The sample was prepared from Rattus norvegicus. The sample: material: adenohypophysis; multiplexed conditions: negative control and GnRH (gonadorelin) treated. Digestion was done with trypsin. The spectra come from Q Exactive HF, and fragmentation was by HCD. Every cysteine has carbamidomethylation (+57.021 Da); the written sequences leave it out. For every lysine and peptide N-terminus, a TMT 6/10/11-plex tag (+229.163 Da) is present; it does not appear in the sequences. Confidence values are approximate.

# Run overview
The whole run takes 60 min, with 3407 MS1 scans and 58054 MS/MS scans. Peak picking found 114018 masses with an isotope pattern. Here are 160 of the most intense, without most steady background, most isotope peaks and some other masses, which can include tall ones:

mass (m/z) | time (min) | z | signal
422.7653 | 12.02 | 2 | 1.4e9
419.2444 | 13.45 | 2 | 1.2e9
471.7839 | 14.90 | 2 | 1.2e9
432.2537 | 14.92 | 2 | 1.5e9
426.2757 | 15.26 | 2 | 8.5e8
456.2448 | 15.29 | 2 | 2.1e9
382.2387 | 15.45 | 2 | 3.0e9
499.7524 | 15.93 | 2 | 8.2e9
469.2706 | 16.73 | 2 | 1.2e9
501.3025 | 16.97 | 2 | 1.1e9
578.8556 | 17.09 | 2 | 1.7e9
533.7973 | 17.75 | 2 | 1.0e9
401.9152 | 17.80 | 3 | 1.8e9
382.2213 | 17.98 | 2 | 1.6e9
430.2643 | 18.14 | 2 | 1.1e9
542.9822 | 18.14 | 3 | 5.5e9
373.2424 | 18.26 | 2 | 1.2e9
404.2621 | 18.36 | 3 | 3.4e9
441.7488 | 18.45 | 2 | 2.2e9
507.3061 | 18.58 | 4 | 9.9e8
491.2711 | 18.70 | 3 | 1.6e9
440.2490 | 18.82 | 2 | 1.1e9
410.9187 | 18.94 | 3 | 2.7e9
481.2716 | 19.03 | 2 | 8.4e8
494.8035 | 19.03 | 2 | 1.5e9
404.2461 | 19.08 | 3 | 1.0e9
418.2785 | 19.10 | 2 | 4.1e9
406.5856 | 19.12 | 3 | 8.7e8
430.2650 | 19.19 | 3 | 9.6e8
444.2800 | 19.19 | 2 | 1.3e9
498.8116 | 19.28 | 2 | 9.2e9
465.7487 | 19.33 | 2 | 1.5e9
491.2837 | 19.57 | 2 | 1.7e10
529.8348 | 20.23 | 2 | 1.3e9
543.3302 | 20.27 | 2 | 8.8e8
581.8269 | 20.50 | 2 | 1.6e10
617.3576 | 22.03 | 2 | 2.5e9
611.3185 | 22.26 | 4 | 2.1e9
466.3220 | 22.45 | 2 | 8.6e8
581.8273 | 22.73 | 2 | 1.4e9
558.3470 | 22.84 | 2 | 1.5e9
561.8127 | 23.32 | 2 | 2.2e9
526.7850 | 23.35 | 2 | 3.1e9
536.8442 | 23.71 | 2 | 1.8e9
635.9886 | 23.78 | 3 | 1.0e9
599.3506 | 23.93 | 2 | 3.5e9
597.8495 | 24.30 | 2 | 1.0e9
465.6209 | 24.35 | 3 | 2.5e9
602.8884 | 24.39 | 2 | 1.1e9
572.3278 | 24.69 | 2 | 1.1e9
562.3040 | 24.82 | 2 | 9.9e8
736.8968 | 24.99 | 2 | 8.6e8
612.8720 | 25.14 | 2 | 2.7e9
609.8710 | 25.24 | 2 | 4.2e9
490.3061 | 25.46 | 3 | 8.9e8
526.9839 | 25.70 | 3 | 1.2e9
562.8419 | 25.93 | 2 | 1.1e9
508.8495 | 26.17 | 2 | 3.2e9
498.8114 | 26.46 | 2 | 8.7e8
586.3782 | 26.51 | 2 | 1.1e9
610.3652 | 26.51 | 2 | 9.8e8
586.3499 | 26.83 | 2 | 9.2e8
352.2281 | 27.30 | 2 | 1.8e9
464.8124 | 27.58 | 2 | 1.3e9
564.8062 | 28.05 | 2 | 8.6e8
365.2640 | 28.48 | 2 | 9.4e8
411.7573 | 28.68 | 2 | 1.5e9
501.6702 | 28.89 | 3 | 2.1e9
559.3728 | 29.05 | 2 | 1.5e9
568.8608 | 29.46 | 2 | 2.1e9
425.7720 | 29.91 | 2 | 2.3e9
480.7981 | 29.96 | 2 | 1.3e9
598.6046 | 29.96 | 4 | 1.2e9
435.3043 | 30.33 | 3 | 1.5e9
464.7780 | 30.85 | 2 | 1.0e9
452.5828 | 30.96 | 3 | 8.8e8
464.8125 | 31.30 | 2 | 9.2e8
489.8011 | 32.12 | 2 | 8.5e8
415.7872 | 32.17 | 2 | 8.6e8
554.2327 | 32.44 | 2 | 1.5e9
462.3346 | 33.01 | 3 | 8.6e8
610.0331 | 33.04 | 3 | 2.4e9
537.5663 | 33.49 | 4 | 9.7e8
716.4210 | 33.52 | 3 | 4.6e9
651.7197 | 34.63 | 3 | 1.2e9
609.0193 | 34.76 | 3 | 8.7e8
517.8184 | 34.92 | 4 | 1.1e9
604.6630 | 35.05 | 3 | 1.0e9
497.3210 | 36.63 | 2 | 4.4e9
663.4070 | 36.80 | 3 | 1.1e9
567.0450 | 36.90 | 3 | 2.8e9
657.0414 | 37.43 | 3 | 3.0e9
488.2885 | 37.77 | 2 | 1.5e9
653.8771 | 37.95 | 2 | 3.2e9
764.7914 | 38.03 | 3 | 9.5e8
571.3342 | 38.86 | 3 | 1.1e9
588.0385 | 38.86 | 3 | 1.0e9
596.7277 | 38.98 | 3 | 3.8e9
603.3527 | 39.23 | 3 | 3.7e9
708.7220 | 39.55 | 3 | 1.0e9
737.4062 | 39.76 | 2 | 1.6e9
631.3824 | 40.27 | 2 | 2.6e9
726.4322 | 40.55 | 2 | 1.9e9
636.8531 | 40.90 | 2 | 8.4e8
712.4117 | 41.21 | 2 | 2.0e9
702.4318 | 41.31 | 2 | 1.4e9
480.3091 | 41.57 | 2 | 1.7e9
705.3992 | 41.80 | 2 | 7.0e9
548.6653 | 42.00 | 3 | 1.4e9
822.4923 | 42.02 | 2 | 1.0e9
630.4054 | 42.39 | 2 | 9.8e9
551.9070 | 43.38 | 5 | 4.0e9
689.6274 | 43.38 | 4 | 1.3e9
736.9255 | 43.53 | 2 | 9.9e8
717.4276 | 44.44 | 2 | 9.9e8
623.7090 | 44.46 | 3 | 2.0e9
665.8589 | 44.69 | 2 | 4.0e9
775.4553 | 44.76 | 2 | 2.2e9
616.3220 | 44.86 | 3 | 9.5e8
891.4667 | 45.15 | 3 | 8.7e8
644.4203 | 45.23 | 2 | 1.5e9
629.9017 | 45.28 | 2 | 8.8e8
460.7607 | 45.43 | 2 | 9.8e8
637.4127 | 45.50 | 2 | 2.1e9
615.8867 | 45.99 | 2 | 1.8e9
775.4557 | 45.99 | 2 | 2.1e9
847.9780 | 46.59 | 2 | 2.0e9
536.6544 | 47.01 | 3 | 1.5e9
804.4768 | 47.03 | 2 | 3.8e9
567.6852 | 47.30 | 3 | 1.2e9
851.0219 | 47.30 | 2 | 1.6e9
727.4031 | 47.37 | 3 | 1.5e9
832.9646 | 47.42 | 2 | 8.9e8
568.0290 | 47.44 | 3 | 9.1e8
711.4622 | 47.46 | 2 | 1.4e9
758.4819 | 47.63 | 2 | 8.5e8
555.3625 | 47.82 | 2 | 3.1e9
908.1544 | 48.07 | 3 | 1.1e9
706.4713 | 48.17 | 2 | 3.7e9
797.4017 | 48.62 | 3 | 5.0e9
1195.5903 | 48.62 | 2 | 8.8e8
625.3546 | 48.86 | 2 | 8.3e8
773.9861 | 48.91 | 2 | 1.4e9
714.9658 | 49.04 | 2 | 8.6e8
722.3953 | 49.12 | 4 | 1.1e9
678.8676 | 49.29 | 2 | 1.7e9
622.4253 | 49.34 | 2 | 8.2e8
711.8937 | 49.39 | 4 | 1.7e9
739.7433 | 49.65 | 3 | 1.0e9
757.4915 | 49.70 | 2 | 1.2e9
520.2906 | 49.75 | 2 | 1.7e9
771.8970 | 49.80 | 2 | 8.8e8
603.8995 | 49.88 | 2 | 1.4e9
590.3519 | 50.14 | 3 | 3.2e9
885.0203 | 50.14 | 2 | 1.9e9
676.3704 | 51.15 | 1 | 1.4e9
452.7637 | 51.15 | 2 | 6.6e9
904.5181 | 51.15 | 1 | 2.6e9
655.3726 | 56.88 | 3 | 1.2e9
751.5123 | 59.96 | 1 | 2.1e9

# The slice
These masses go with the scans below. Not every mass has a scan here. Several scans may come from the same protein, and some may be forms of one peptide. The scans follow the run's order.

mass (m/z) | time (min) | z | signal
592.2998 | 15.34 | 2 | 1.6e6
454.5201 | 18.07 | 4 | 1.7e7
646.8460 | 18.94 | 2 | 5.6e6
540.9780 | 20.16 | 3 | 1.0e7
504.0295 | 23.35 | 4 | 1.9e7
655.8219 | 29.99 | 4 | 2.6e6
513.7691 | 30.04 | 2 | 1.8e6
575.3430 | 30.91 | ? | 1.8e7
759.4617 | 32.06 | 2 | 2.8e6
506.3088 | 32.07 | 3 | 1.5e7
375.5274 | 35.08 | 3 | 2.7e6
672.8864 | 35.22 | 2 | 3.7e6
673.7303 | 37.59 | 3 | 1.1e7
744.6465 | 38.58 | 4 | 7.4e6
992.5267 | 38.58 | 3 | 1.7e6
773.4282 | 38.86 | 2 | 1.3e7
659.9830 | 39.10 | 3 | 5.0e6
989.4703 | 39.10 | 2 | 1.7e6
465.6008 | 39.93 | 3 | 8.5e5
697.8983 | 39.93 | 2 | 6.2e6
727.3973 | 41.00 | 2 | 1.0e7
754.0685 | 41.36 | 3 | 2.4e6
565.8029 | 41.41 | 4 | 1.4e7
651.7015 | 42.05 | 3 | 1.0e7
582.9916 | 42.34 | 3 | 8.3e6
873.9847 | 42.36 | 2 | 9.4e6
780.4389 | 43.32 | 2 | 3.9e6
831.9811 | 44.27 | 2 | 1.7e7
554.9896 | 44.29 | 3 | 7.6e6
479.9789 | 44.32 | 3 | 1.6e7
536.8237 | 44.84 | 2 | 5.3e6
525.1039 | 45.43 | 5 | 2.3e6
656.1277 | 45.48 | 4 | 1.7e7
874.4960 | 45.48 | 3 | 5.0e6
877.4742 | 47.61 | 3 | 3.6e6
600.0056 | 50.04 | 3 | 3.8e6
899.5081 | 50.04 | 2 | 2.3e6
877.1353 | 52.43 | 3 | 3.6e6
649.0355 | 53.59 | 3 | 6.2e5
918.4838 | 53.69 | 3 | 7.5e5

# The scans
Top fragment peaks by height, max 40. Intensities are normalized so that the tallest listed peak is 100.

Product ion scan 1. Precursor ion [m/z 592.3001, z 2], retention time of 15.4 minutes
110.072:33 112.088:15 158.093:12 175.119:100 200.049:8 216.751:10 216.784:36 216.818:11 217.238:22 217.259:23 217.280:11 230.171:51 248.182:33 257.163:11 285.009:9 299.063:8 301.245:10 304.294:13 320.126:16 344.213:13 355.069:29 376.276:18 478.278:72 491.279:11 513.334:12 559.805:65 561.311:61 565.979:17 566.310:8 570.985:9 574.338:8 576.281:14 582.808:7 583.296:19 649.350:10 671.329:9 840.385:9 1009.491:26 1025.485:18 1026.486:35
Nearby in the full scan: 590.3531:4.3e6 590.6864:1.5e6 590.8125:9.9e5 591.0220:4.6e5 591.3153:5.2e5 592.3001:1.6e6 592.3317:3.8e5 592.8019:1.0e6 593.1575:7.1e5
Putative IDs: {"NFSAGTSDR": 0.99}
Fragment assignments:
y1 +R	175.119
y8	840.385
b1 +N	344.213
b2 +F	491.279
b4 +SA	649.350
y1-17	158.093
parent-18(2+)	583.296
Imm-R-17	112.088
tag ion	230.171

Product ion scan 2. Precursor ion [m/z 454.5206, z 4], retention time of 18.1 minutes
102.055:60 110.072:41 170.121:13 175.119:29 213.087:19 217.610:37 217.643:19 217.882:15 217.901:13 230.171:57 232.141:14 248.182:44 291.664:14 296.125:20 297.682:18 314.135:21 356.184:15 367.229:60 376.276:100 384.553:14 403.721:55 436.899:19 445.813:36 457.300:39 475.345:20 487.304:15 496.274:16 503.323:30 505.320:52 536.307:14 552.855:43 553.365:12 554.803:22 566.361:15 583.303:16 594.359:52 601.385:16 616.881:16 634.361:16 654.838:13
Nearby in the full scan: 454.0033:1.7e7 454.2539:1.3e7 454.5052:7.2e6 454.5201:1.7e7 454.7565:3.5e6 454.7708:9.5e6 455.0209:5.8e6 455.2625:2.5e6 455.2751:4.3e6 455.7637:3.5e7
Putative IDs: {"HKVADEDSVK": 0.65}
Fragment assignments:
y1 +K	376.276
y2 +V	475.345
b1 +H	367.229
Imm-E	102.055
Imm-H	110.072
tag ion	230.171

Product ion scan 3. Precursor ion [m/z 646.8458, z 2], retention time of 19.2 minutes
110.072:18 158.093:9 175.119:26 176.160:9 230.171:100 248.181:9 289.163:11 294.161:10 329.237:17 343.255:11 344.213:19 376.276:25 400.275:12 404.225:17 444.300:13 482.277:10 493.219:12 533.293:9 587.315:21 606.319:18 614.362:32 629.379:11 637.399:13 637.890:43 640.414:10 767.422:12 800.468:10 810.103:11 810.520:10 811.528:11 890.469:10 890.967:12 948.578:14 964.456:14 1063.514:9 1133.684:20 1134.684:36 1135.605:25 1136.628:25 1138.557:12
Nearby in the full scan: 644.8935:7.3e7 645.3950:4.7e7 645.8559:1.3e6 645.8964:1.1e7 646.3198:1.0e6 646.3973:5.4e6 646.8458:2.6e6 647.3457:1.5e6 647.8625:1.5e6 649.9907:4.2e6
Putative IDs: {"VAVTAEACSR": 0.90}
Fragment assignments:
y1 +R	175.119
y4 +ACS	493.219
y9	964.456
b1 +V	329.237
b2 +A	400.275
b6	800.468
y1-17	158.093
tag ion	230.171

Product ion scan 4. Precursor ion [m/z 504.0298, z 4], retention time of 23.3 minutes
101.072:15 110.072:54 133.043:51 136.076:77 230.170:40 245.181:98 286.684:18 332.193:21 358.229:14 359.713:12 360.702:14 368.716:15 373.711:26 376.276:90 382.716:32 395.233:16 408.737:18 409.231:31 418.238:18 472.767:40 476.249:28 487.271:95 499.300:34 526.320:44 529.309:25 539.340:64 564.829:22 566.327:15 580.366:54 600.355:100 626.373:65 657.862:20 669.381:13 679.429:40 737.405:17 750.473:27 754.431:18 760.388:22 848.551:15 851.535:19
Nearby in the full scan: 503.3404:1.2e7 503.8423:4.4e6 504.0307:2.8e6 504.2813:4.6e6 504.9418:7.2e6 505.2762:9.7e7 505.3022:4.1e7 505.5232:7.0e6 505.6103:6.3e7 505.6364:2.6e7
Putative IDs: none found

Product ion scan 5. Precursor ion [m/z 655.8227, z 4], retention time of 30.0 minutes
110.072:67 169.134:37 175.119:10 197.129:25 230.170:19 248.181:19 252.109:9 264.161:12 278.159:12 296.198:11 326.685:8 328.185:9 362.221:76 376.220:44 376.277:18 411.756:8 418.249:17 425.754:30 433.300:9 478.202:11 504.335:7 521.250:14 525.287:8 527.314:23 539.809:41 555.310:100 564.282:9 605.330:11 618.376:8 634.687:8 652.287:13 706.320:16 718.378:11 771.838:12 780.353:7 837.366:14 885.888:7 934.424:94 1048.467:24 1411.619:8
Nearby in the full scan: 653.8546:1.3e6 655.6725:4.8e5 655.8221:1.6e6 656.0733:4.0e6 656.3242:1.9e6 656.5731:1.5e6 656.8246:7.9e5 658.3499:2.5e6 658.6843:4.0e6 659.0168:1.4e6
Putative IDs: {"TSHPVVIDMPEHNPGQMGGTMR": 0.99}
Fragment assignments:
y1 +R	175.119
y5	521.250
y6 +M	652.287
y7 +Q	780.353
y8 +G	837.366
y9 +P	934.424
y10 +N	1048.467
y13 +PEH	1411.619
y13(2+)	706.320
y14(2+) +M	771.838
y16(2+) +ID	885.888
b2 +TS	418.249
b3 +H	555.310
b3(2+)	278.159
b4(2+) +P	326.685
b5(2+) +V	376.220
b6(2+) +V	425.754
b8(2+) +ID	539.809
b9(2+) +M	605.330
b11(2+) +PE	718.378
a3	527.314
int(PV-28)	169.134
int(PV)	197.129
int(HN)	252.109
int(PVV)	296.198
int(VID)	328.185
int(PEHN)	478.202
Imm-H	110.072
tag ion	230.170

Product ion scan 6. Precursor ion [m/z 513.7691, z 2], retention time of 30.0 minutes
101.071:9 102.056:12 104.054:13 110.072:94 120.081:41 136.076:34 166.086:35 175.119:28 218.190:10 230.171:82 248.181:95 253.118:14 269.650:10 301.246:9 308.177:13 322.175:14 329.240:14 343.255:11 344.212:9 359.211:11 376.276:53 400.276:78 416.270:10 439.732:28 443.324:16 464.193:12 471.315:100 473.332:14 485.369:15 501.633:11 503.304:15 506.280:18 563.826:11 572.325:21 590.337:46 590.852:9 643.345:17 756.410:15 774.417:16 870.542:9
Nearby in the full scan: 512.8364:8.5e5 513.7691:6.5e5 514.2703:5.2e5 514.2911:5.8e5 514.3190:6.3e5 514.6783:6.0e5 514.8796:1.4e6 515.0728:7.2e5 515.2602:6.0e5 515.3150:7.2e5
Putative IDs: unassigned

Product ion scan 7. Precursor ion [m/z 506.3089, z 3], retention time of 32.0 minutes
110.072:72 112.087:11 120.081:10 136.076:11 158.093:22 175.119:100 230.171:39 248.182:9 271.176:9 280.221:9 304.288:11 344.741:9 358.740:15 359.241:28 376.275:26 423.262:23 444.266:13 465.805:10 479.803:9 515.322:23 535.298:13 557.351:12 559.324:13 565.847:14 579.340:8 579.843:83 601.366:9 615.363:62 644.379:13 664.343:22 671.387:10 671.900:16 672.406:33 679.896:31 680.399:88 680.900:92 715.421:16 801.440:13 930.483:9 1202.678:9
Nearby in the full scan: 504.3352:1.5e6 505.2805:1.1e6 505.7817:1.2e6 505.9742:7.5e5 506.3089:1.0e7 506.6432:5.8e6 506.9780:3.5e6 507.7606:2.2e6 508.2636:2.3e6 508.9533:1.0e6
Putative IDs: {"KEELAEALR": 0.99}
Fragment assignments:
y1 +R	175.119
y3 +AL	359.241
y5 +AE	559.324
y6 +L	672.406
y7 +E	801.440
y8 +E	930.483
b2(2+) +KE	358.740
b3(2+) +E	423.262
b4(2+) +L	479.803
b5(2+) +A	515.322
b6(2+) +E	579.843
b7(2+) +A	615.363
b8(2+) +L	671.900
y1-17	158.093
y2-17	271.176
Imm-R-17	112.087
tag ion	230.171
Probable co-eluting peptide: DVLTGHEFNVR, 3+, precursor 505.94. Ions: b2 444.266, y4 535.298, b3 557.351, y5 664.343, b5 715.421

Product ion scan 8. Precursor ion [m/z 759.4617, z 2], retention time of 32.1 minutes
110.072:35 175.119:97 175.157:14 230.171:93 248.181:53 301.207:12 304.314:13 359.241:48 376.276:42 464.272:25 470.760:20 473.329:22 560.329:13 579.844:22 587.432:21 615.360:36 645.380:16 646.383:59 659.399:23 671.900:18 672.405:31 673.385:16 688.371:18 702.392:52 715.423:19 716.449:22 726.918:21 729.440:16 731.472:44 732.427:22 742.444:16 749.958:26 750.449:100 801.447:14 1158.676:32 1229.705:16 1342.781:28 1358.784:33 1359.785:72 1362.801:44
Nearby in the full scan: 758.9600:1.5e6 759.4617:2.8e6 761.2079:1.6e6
Putative IDs: {"KEELAEALR with an M+1 precursor": 0.99}
Fragment assignments:
y1 +R	175.119
y3 +AL	359.241
y6 +LAE	672.405
y7 +E	801.447
b1 +K	587.432
b6	1158.676
b6(2+)	579.844
b7 +A	1229.705
b7(2+)	615.360
b8 +L	1342.781
b8(2+)	671.900
parent-18(2+)	749.958
parent-17(2+)	750.449
tag ion	230.171

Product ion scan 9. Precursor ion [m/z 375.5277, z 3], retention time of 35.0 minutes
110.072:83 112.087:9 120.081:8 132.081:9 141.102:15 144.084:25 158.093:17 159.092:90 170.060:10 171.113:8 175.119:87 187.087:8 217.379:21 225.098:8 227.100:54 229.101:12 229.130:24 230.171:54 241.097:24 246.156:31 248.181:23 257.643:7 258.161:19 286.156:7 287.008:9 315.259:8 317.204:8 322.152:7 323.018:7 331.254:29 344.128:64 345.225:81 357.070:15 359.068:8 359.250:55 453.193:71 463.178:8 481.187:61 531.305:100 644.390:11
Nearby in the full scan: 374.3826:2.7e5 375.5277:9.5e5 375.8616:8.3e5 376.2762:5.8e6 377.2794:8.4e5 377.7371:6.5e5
Putative IDs: {"DVDIMM(ox)R": 0.25, "DVDIM(ox)MR": 0.15}
Same sequence; the site is what is uncertain.
Fragment assignments under the best match:
y1 +R	175.119
y2 +M(ox)	322.152
y3 +M	453.193
y3(2+)	227.100
y1-17	158.093
a1	317.204
a3	531.305
Imm-R-17	112.087
tag ion	230.171

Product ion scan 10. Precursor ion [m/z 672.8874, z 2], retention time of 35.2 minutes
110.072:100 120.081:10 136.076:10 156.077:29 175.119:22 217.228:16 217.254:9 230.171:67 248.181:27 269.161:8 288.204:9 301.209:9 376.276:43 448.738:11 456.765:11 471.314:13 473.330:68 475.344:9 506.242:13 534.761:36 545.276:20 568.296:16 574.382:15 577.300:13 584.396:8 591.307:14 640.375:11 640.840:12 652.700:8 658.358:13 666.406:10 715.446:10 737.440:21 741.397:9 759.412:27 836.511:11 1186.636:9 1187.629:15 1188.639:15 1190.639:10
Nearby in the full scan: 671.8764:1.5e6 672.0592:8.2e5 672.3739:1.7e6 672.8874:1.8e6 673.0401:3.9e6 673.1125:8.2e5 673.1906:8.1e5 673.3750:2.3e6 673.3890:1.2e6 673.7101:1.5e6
Putative IDs: {"AGIICQLNAR": 0.90}
Fragment assignments:
y1 +R	175.119
b1 +A	301.209
b3 +GI	471.314
b4 +I	584.396
tag ion	230.171

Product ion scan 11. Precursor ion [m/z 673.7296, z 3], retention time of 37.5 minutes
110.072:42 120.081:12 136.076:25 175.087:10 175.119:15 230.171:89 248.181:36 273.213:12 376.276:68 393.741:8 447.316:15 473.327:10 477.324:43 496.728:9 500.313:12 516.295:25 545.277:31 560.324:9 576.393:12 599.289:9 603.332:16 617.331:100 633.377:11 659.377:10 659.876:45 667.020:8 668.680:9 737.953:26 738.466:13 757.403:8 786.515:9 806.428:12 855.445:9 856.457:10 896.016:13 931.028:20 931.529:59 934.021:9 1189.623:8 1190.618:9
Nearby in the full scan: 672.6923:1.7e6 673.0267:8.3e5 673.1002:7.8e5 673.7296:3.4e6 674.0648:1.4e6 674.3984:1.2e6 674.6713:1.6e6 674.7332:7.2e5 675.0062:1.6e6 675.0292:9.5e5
Putative IDs: {"AEDKEW(ox)IPVTK": 0.85}
Fragment assignments:
y1 +K	376.276
y2 +T	477.324
y3 +V	576.393
y8(2+)	737.953
b3 +AED	545.277
b5(2+) +KE	516.295
b6(2+) +W(ox)	617.331
a1	273.213
tag ion	230.171

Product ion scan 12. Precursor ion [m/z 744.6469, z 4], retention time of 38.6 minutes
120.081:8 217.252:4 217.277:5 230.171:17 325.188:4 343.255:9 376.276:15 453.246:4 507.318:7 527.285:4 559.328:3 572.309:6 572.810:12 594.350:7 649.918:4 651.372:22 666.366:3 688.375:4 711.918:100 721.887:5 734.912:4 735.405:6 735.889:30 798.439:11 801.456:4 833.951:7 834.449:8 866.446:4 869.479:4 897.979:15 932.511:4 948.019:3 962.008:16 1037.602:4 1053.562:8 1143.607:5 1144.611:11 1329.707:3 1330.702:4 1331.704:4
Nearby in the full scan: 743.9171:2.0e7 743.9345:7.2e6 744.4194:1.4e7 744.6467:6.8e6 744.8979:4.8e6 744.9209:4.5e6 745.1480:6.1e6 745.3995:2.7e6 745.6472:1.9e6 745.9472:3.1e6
Putative IDs: {"TTSFAESCKPVQQPSAFGSMK": 0.99}
Fragment assignments:
y1 +K	376.276
y2 +M	507.318
y3 +S	594.350
y4 +G	651.372
y5 +F	798.439
y6 +A	869.479
y8 +PS	1053.562
y8(2+)	527.285
b4	666.366
b6 +AE	866.446
b9(2+) +SCK	735.889
b11(2+) +PV	833.951
b12(2+) +Q	897.979
b13(2+) +Q	962.008
int(PVQ)	325.188
int(PVQQ)	453.246
Imm-F	120.081
tag ion	230.171
b11(2+) isotope	834.449

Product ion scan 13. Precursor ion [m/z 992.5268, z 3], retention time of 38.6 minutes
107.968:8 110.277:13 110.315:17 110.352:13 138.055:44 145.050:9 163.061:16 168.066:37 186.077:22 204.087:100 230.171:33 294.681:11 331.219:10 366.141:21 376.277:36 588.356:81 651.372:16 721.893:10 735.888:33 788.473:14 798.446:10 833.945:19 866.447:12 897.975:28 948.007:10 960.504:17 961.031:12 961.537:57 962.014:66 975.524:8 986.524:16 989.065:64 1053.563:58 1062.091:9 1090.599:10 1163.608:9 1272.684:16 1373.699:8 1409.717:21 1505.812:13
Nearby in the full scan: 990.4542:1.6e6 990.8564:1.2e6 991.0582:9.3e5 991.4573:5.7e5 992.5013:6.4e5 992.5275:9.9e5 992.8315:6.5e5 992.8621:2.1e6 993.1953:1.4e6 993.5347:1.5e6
Same neutral mass as scan 12, in a different charge state and at about the same time. Recurring here: that scan's b9(2+), b11(2+), b12(2+), b13(2+), y1, y4, y5 and y8.
Putative IDs: {"TTSFAESCKPVQQPSAFGSMK": 0.90}
Fragment assignments:
y1 +K	376.277
y4 +GSM	651.372
y5 +F	798.446
y8 +PSA	1053.563
y12	1505.812
b1 +T	331.219
b6	866.447
b9(2+) +SCK	735.888
b11(2+) +PV	833.945
b12(2+) +Q	897.975
b13(2+) +Q	962.014
y9-18	1163.608
parent-18(3+)	986.524
tag ion	230.171

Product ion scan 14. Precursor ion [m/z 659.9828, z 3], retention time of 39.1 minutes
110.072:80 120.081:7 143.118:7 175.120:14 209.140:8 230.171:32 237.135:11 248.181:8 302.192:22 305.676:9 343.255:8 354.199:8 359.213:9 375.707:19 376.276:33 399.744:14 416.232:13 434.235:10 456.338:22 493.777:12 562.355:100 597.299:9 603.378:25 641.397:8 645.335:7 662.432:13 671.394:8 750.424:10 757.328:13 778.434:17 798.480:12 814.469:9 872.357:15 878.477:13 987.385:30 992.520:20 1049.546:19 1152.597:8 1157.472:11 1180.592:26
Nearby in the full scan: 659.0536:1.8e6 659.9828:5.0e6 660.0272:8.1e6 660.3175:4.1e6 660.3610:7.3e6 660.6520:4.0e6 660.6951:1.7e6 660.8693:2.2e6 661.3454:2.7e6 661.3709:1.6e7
Putative IDs: {"LLM(ox)M(ox)AGIDDCYTSAR": 0.99}
Fragment assignments:
y1 +R	175.120
y4 +TSA	434.235
y5 +Y	597.299
y6 +C	757.328
y7 +D	872.357
y8 +D	987.385
b1 +L	343.255
b2 +L	456.338
b3 +M(ox)	603.378
b6 +M(ox)AG	878.477
b6-64	814.469
tag ion	230.171

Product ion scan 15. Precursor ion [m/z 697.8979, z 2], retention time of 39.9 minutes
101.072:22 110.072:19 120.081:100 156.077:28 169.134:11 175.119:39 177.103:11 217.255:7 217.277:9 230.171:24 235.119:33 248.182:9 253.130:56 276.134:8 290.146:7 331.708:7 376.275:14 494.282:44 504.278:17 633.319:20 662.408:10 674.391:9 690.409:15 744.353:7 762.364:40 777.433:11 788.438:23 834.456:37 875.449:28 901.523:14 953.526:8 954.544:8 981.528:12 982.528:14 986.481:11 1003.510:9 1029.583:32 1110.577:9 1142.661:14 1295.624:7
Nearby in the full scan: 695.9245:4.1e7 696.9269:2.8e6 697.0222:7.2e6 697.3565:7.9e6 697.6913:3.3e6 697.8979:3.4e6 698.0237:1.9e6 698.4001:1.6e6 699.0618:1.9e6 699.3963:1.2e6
Putative IDs: {"TTIENIQLPH": 0.99}
Fragment assignments:
y1 +H	156.077
y2 +P	253.130
b4	674.391
b5 +N	788.438
b6 +I	901.523
b7 +Q	1029.583
b8 +L	1142.661
y2-18	235.119
Imm-Q	101.072
Imm-H	110.072
tag ion	230.171

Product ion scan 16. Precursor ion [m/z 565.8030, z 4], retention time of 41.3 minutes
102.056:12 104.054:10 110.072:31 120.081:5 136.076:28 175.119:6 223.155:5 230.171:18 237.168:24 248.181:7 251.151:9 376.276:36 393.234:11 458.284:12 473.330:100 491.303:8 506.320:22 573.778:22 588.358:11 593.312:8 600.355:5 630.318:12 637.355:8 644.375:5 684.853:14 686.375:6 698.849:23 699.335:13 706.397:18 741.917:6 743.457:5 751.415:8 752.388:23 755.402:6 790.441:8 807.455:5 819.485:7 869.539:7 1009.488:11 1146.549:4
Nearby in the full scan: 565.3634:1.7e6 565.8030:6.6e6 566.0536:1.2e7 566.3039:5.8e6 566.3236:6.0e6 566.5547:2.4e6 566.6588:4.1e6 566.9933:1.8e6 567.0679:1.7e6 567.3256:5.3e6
Putative IDs: {"YLMDEGAHLHIYDPK": 0.99}
Fragment assignments:
y1 +K	376.276
y2 +P	473.330
y2(2+)	237.168
y3 +D	588.358
y4 +Y	751.415
b1 +Y	393.234
b2 +L	506.320
b3 +M	637.355
b4 +D	752.388
b7 +EGA	1009.488
b8 +H	1146.549
b8(2+)	573.778
b9(2+) +L	630.318
b10(2+) +H	698.849
int(HL-28)	223.155
int(HL)	251.151
Imm-E	102.056
Imm-M	104.054
Imm-H	110.072
Imm-Y	136.076
tag ion	230.171

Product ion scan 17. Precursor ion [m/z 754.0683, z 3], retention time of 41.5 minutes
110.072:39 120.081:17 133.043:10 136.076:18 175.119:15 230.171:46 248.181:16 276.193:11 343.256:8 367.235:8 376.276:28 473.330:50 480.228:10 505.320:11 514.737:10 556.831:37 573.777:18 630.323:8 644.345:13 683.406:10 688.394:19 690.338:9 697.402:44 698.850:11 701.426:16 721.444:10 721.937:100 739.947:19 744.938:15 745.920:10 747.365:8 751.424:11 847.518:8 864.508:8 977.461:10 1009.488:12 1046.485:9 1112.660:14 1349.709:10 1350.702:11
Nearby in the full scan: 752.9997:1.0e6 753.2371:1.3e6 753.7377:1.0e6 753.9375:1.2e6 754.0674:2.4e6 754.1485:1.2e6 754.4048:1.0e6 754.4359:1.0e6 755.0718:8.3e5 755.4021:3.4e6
The same neutral mass as scan 16, in a different charge state and at about the same time. Shared peaks include scan 16's b7, b8(2+), b9(2+), b10(2+), y1, y2 and y4.
Putative IDs: {"YLMDEGAHLHIYDPK": 0.99}
Fragment assignments:
y1 +K	376.276
y2 +P	473.330
y4 +YD	751.424
y5 +I	864.508
b7	1009.488
b8(2+) +H	573.777
b9(2+) +L	630.323
b10(2+) +H	698.850
Imm-H	110.072
Imm-Y	136.076
tag ion	230.171

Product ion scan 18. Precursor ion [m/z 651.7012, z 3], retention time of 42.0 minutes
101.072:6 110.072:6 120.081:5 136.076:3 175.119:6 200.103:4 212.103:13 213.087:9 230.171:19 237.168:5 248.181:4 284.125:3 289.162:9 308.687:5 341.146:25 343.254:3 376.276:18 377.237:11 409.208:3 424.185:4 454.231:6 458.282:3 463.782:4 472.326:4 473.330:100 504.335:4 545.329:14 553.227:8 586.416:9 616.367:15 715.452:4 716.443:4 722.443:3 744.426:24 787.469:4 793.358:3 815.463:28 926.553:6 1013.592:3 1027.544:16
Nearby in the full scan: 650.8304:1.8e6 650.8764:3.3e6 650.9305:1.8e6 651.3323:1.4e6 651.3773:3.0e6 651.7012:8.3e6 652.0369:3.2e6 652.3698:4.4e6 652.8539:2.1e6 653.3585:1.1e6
Putative IDs: {"FPAAQAPDPNEIPK": 0.99}
Fragment assignments:
y1 +K	376.276
y2 +P	473.330
y2(2+)	237.168
y3 +I	586.416
y4 +E	715.452
y6 +PN	926.553
y6(2+)	463.782
b1 +F	377.237
b3 +PA	545.329
b4 +A	616.367
b5 +Q	744.426
b6 +A	815.463
b8 +PD	1027.544
a6	787.469
int(AQ)	200.103
int(PN)	212.103
int(PD)	213.087
int(APD)	284.125
int(PNE)	341.146
int(PDPN)	424.185
int(PNEI)	454.231
int(PDPNE)	553.227
Imm-Q	101.072
Imm-F	120.081
tag ion	230.171

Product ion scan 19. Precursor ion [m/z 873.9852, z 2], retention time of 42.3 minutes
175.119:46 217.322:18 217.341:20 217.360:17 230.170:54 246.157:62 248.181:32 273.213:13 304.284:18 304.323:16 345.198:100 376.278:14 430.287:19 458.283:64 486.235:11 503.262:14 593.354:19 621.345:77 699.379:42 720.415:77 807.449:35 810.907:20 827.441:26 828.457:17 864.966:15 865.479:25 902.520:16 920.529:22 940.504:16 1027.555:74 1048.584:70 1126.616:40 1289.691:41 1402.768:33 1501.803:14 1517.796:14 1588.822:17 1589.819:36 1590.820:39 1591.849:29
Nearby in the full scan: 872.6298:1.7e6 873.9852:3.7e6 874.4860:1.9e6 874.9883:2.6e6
Putative IDs: {"DLYVSIQPVQEAR": 0.99}
Fragment assignments:
y1 +R	175.119
y2 +A	246.157
y4 +QE	503.262
y6 +PV	699.379
y7 +Q	827.441
y9 +SI	1027.555
y10 +V	1126.616
y11 +Y	1289.691
y12 +L	1402.768
b1 +D	345.198
b2 +L	458.283
b3 +Y	621.345
b4 +V	720.415
b5 +S	807.449
b6 +I	920.529
b7 +Q	1048.584
b11	1501.803
y4-17	486.235
b6-18	902.520
a2	430.287
a3	593.354
parent-17(2+)	865.479
tag ion	230.170

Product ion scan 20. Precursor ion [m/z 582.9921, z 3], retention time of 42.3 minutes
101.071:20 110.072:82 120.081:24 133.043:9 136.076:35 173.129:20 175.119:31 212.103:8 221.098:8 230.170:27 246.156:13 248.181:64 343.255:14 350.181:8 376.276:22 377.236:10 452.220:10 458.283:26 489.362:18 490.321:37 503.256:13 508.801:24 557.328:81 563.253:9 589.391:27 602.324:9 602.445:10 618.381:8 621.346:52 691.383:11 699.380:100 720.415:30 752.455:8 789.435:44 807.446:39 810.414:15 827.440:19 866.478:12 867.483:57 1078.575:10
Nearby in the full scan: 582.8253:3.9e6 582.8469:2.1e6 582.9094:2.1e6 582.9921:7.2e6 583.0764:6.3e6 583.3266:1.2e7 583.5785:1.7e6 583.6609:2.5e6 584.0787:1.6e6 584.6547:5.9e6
The same neutral mass as scan 19, in a different charge state and at about the same time. Recurring here: scan 19's b3, b4, b5, y1, y2, y4, y6 and y7.
Putative IDs: {"DLYVSIQPVQEAR": 0.98}
Fragment assignments:
y1 +R	175.119
y2 +A	246.156
y4 +QE	503.256
y5 +V	602.324
y6 +P	699.380
y7 +Q	827.440
b2 +DL	458.283
b3 +Y	621.346
b4 +V	720.415
b5 +S	807.446
y7-17	810.414
b5-18	789.435
Imm-Q	101.071
Imm-Y	136.076
tag ion	230.170

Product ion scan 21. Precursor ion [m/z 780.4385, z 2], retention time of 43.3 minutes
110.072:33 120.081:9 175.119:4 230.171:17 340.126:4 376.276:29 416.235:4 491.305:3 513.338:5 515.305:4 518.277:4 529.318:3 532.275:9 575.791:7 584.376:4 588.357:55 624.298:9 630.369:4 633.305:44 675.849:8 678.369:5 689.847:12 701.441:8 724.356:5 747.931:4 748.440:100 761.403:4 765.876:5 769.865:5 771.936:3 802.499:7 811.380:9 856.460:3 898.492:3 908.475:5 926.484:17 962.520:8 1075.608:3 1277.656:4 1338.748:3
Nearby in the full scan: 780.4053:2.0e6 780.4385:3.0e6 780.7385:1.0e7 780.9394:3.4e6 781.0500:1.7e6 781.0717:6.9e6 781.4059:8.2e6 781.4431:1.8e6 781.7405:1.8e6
Putative IDs: {"GEITPELLGVM(ox)R": 0.90}
Fragment assignments:
y1 +R	175.119
b2 +GE	416.235
b3 +I	529.318
b4 +T	630.369
b6 +PE	856.460
parent-64(2+)	748.440
tag ion	230.171

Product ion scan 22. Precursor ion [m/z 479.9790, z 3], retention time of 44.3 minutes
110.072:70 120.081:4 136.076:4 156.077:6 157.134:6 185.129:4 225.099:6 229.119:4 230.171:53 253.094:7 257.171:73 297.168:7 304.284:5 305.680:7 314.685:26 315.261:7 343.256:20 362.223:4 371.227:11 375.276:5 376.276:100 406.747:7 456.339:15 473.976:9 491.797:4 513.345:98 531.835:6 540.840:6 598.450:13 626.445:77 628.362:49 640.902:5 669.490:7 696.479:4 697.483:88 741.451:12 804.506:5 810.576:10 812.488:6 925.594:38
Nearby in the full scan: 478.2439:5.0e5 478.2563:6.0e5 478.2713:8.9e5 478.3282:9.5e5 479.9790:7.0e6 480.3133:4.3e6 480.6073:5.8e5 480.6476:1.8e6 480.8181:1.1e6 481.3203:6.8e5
Putative IDs: {"LIGLALDHK": 0.99}
Fragment assignments:
y1 +K	376.276
y2(2+) +H	257.171
y3 +D	628.362
y3(2+)	314.685
y4 +L	741.451
y4(2+)	371.227
y5 +A	812.488
y5(2+)	406.747
y7(2+) +GL	491.797
b1 +L	343.256
b2 +I	456.339
b4 +GL	626.445
b5 +A	697.483
b6 +L	810.576
b7 +D	925.594
b8(2+) +H	531.835
y3-18(2+)	305.680
y4-18(2+)	362.223
a1	315.261
a4	598.450
a5	669.490
parent-18(3+)	473.976
int(LA-28)	157.134
int(LA)	185.129
int(DH-28)	225.099
int(LD)	229.119
int(DH)	253.094
Imm-H	110.072
tag ion	230.171

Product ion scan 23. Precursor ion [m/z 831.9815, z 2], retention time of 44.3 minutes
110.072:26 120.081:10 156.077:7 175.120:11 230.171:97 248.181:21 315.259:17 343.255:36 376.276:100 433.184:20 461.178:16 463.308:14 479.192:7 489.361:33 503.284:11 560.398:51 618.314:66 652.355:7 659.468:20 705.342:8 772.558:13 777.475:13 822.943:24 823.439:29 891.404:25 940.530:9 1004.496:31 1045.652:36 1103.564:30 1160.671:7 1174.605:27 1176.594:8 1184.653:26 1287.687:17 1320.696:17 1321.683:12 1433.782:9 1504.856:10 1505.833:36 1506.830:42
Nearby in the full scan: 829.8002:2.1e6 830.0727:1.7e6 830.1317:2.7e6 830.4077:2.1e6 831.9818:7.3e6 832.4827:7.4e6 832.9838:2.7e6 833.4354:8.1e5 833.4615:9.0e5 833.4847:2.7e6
Putative IDs: {"LCDSGELVAIK": 0.99}
Fragment assignments:
y1 +K	376.276
y2 +I	489.361
y3 +A	560.398
y4 +V	659.468
y5 +L	772.558
y8 +SGE	1045.652
y9 +D	1160.671
y10 +C	1320.696
b1 +L	343.255
b2 +C	503.284
b3 +D	618.314
b4 +S	705.342
b6 +GE	891.404
b7 +L	1004.496
b8 +V	1103.564
b9 +A	1174.605
b10 +I	1287.687
a1	315.259
tag ion	230.171

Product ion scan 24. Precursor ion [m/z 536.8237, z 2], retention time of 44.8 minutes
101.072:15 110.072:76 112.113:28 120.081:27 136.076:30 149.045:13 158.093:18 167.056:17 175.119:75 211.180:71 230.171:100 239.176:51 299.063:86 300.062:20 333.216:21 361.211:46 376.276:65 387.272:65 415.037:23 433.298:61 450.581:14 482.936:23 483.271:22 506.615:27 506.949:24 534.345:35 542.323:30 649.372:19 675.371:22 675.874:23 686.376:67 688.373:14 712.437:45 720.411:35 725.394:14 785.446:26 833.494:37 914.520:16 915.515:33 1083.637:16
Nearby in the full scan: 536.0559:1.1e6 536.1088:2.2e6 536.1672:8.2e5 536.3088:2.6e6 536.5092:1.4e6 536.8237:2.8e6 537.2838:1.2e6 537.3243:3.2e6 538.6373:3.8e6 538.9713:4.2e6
Putative IDs: {"MPLDVLR": 0.90}
Fragment assignments:
y1 +R	175.119
y3 +VL	387.272
y6 +PLD	712.437
b1 +M	361.211
b4 +PLD	686.376
b5 +V	785.446
y1-17	158.093
a1	333.216
tag ion	230.171

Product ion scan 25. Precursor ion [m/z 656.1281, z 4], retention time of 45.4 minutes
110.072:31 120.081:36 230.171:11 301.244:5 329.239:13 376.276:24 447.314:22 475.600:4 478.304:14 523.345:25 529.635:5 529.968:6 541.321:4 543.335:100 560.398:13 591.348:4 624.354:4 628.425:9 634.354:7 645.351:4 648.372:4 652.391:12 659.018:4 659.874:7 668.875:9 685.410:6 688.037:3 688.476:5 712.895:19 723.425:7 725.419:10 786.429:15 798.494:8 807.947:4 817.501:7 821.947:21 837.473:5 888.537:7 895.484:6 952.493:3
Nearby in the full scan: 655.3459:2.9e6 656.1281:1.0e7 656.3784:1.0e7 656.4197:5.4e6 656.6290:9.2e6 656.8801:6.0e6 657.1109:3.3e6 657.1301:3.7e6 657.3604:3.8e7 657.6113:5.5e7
Putative IDs: {"TGPVTLHTQTAIHFAEQLAK": 0.99}
Fragment assignments:
y1 +K	376.276
y2 +A	447.314
y3 +L	560.398
y5 +EQ	817.501
y6 +A	888.537
b5	685.410
b6 +L	798.494
b11(2+)	668.875
b12(2+) +I	725.419
b13(3+) +H	529.635
b16(3+) +FAE	645.351
b17(3+) +Q	688.037
b10-18(2+)	624.354
b11-18(2+)	659.874
Imm-H	110.072
Imm-F	120.081
tag ion	230.171
b13(3+) isotope	529.968

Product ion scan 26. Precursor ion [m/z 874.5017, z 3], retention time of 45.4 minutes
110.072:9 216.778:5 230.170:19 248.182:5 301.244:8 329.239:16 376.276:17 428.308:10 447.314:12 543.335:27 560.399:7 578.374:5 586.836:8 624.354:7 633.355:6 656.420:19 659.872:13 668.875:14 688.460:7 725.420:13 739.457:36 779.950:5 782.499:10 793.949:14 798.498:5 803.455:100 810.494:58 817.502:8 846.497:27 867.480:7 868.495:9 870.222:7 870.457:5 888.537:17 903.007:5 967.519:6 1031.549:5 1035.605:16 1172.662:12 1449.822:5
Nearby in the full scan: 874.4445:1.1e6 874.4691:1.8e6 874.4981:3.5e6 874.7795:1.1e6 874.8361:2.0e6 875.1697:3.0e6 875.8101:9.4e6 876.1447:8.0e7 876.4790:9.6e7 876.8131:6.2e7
Same neutral mass as scan 25, at another charge and at about the same time. Shared peaks include scan 25's b6, b11(2+), b12(2+), y1, y2, y3, y5 and y6.
Putative IDs: {"TGPVTLHTQTAIHFAEQLAK": 0.99}
Fragment assignments:
y1 +K	376.276
y2 +A	447.314
y3 +L	560.399
y4 +Q	688.460
y5 +E	817.502
y6 +A	888.537
y7 +F	1035.605
y8 +H	1172.662
y8(2+)	586.836
b6	798.498
b10(2+)	633.355
b11(2+) +A	668.875
b12 +I	1449.822
b12(2+)	725.420
b13(2+) +H	793.949
b14(2+) +F	867.480
b15(2+) +A	903.007
b16(2+) +E	967.519
b17(2+) +Q	1031.549
b10-18(2+)	624.354
b11-18(2+)	659.872
parent-18(3+)	868.495
Imm-H	110.072
tag ion	230.170

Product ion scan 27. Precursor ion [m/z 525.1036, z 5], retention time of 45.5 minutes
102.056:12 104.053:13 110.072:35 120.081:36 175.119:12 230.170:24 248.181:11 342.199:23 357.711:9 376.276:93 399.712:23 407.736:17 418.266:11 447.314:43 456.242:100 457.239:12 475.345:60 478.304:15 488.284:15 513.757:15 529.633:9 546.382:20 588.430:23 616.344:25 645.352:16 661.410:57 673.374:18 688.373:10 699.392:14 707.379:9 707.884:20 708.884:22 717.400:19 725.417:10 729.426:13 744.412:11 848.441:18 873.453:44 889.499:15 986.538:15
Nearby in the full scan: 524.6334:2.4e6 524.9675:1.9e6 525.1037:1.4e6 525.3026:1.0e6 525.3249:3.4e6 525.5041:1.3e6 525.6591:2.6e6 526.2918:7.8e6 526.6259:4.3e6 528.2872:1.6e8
Same neutral mass as scan 26, in a different charge state and at about the same time. Recurring here: scan 26's b12(2+), y1 and y2.
Putative IDs: {"TGPVTLHTQTAIHFAEQLAK": 0.90}
Fragment assignments:
y1 +K	376.276
y2 +A	447.314
y11(2+)	729.426
b12(2+)	725.417
b13(3+) +H	529.633
b16(3+) +FAE	645.352
Imm-E	102.056
Imm-H	110.072
Imm-F	120.081
tag ion	230.170

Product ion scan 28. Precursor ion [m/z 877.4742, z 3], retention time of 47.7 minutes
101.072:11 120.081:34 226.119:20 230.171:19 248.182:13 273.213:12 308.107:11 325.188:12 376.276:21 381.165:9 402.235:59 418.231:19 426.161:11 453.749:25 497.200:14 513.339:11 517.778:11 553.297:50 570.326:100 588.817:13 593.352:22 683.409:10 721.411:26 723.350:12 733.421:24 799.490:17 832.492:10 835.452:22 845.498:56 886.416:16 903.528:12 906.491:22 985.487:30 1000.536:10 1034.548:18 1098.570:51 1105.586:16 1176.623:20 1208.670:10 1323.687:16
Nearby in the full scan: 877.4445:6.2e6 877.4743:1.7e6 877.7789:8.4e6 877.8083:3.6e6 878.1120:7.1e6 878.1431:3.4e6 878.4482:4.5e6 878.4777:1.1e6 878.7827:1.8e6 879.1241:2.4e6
Putative IDs: {"SQYDYVLPQVSFAAVGYHK": 0.99}
Fragment assignments:
y1 +K	376.276
y2 +H	513.339
y4 +GY	733.421
y5 +V	832.492
y6 +A	903.528
y9 +SFA	1208.670
b4	723.350
b5 +Y	886.416
b6 +V	985.487
b7 +L	1098.570
b9 +PQ	1323.687
int(PQV)	325.188
Imm-Q	101.072
Imm-F	120.081
tag ion	230.171

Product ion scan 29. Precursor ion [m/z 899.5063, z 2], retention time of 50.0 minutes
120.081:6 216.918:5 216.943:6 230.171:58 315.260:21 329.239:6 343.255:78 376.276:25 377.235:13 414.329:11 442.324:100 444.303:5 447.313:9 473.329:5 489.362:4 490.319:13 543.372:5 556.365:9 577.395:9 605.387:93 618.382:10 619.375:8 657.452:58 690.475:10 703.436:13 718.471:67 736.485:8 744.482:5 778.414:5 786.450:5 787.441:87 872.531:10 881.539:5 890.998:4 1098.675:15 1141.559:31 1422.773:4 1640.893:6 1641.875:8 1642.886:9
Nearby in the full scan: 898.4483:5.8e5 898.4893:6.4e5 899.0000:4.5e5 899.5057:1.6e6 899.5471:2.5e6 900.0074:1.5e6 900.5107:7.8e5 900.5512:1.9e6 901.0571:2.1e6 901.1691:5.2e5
Putative IDs: {"FLQCFTDPLAK": 0.99}
Fragment assignments:
y1 +K	376.276
y2 +A	447.313
y4 +PL	657.452
b1 +F	377.235
b2 +L	490.319
b3 +Q	618.382
b4 +C	778.414
b7 +FTD	1141.559
y3-17	543.372
parent-17(2+)	890.998
Imm-F	120.081
tag ion	230.171

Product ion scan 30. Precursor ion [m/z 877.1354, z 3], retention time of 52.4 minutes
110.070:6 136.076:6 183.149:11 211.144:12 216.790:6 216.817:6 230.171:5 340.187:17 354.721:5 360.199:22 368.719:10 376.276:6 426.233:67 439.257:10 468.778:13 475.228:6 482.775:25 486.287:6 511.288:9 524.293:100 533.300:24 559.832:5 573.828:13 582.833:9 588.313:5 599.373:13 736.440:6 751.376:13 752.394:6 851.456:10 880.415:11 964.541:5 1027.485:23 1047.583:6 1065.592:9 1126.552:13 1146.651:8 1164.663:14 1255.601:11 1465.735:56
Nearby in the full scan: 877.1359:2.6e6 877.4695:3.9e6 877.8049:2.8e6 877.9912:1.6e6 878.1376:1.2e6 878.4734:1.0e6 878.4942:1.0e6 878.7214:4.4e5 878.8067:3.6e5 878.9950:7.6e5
Putative IDs: {"QQLHDITVPLEVFEYIDQGR": 0.99}
Fragment assignments:
y3 +QGR	360.199
y4 +D	475.228
y5 +I	588.313
y6 +Y	751.376
y7 +E	880.415
y8 +F	1027.485
y9 +V	1126.552
y10 +E	1255.601
y12 +PL	1465.735
b2 +QQ	486.287
b3 +L	599.373
b4 +H	736.440
b4(2+)	368.719
b5 +D	851.456
b5(2+)	426.233
b6 +I	964.541
b6(2+)	482.775
b7 +T	1065.592
b7(2+)	533.300
b8 +V	1164.663
b8(2+)	582.833
b7-18	1047.583
b7-18(2+)	524.293
b8-18	1146.651
b8-18(2+)	573.828
int(PL-28)	183.149
int(PL)	211.144
int(PLE)	340.187
int(VPLE)	439.257
Imm-H	110.070
Imm-Y	136.076
tag ion	230.171

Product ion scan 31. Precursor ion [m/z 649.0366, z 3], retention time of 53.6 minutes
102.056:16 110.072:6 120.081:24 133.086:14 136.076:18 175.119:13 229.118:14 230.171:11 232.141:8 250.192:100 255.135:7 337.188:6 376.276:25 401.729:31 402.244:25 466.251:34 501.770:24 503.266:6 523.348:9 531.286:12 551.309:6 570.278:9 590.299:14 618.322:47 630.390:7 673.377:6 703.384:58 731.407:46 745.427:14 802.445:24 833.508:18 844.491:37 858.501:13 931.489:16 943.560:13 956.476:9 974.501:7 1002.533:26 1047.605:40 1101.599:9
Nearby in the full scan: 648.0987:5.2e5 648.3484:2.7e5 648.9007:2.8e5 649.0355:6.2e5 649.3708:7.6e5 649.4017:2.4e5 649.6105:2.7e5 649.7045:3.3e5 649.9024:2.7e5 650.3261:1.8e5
Putative IDs: {"SADSLVEAVLISEGLGR": 0.90}
Fragment assignments:
y1 +R	175.119
y2 +G	232.141
y4 +GL	402.244
y5 +E	531.286
y6 +S	618.322
y7 +I	731.407
y8 +L	844.491
y9 +V	943.560
b3 +SAD	503.266
b4 +S	590.299
b5 +L	703.384
b6 +V	802.445
b7 +E	931.489
b8 +A	1002.533
b9 +V	1101.599
int(VE)	229.118
Imm-E	102.056
tag ion	230.171
Probable co-eluting peptide: GIGTDEATIIDIITQR, 3+, precursor 649.04. Ions: y5 630.390, b5 673.377, y7 858.501, b8 974.501

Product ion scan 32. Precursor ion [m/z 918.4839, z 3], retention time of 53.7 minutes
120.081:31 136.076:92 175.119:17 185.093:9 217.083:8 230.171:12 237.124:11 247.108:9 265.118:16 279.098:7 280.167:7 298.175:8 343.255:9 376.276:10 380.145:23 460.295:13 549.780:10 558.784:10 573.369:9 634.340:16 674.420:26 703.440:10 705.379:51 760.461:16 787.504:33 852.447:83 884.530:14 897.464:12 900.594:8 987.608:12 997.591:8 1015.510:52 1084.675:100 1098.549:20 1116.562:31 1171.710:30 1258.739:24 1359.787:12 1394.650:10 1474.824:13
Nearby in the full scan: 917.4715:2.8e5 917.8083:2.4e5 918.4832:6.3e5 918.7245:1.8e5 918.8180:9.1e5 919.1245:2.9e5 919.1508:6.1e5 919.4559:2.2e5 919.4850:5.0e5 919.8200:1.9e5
Putative IDs: {"FEQAFYTYDTSSPSILTLTAIR": 0.99}
Fragment assignments:
y1 +R	175.119
y5	573.369
y6 +T	674.420
y7 +L	787.504
y8 +I	900.594
y10 +PS	1084.675
y11 +S	1171.710
y12 +S	1258.739
y13 +T	1359.787
y14 +D	1474.824
b3 +FEQ	634.340
b4 +A	705.379
b5 +F	852.447
b6 +Y	1015.510
b7 +T	1116.562
b9 +YD	1394.650
b7-18	1098.549
int(SP)	185.093
int(DT)	217.083
int(YT-28)	237.124
int(YT-18)	247.108
int(YT)	265.118
int(YD)	279.098
int(PSI-18)	280.167
int(PSI)	298.175
int(TYD)	380.145
Imm-F	120.081
Imm-Y	136.076
tag ion	230.171

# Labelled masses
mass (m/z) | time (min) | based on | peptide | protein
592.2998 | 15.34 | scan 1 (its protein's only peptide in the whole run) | NFSAGTSDR | Itpk1 (rests on one peptide)
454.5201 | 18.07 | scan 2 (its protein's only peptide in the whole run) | HKVADEDSVK (uncertain) | Tent4b, if the peptide is right (rests on one peptide)
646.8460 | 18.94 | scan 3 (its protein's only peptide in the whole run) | VAVTAEACSR | Traf2 (rests on one peptide)
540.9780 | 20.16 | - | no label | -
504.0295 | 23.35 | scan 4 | no label | -
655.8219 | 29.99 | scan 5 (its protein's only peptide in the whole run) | TSHPVVIDMPEHNPGQMGGTMR | Ctps1 (rests on one peptide)
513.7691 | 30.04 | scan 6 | no label | -
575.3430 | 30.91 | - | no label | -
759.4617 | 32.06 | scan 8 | KEELAEALR with an M+1 precursor | Mcm4
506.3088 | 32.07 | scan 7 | KEELAEALR | Mcm4
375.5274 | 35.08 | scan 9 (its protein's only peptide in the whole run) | DVDIMM(ox)R (only a guess) | Riok1, if the peptide is right (rests on one peptide)
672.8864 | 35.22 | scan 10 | AGIICQLNAR | Mcm4
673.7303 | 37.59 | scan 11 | AEDKEW(ox)IPVTK | Rps2
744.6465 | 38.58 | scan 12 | TTSFAESCKPVQQPSAFGSMK | Gsk3b
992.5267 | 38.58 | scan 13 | TTSFAESCKPVQQPSAFGSMK | Gsk3b
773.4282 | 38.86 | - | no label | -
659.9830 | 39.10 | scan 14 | LLM(ox)M(ox)AGIDDCYTSAR | Rps2
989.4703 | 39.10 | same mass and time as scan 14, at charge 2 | LLM(ox)M(ox)AGIDDCYTSAR | Rps2
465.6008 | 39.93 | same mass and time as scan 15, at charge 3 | TTIENIQLPH | Mcm4
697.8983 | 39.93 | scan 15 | TTIENIQLPH | Mcm4
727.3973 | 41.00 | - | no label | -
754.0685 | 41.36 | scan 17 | YLMDEGAHLHIYDPK | Ugdh
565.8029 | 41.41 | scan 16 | YLMDEGAHLHIYDPK | Ugdh
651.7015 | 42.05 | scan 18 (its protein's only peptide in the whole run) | FPAAQAPDPNEIPK | Ablim1 (rests on one peptide)
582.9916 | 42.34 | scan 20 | DLYVSIQPVQEAR | Rtca
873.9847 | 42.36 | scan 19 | DLYVSIQPVQEAR | Rtca
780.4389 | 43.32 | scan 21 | GEITPELLGVM(ox)R | Gnaz
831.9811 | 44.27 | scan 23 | LCDSGELVAIK | Gsk3b
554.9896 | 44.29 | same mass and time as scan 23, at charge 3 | LCDSGELVAIK | Gsk3b
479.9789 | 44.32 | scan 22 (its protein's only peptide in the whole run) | LIGLALDHK | Slc43a1 (rests on one peptide)
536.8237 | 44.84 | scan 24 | MPLDVLR | Rab12
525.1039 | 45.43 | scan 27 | TGPVTLHTQTAIHFAEQLAK | Rtca
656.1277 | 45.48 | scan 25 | TGPVTLHTQTAIHFAEQLAK | Rtca
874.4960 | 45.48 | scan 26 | TGPVTLHTQTAIHFAEQLAK | Rtca
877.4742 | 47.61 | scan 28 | SQYDYVLPQVSFAAVGYHK | Nomo1
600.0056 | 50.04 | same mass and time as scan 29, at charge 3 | FLQCFTDPLAK | Mcm4
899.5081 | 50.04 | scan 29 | FLQCFTDPLAK | Mcm4
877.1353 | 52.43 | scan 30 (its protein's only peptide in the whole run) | QQLHDITVPLEVFEYIDQGR | Med10 (rests on one peptide)
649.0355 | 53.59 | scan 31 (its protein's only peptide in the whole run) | SADSLVEAVLISEGLGR | Cacna1d (rests on one peptide)
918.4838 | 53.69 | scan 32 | FEQAFYTYDTSSPSILTLTAIR | Nomo1

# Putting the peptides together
- Scans 7, 8, 10, 15 and 29: 4 peptides of DNA replication licensing factor MCM4 (Mcm4, A6JSR9). These scans cover residues 168-178, 600-609, 628-637 and 797-805 of its 862 residues.
- Scans 11 and 14: 2 peptides of Small ribosomal subunit protein uS5 (Rps2, P27952). These scans cover residues 55-65 and 213-227 of its 293 residues.
- Scans 12, 13 and 23: 2 peptides of Glycogen synthase kinase-3 beta (Gsk3b, P18266). These scans cover residues 7-27 and 75-85 of its 420 residues.
- Scans 19, 20, 25, 26 and 27: 2 peptides of RNA 3'-terminal phosphate cyclase (Rtca, A0A8I6AF49). These scans cover residues 224-236 and 314-333 of its 366 residues.
- Scans 28 and 32: 2 peptides of Nodal modulator 1 (Nomo1, D3ZSA9). These scans cover residues 636-657 and 1113-1131 of its 1230 residues.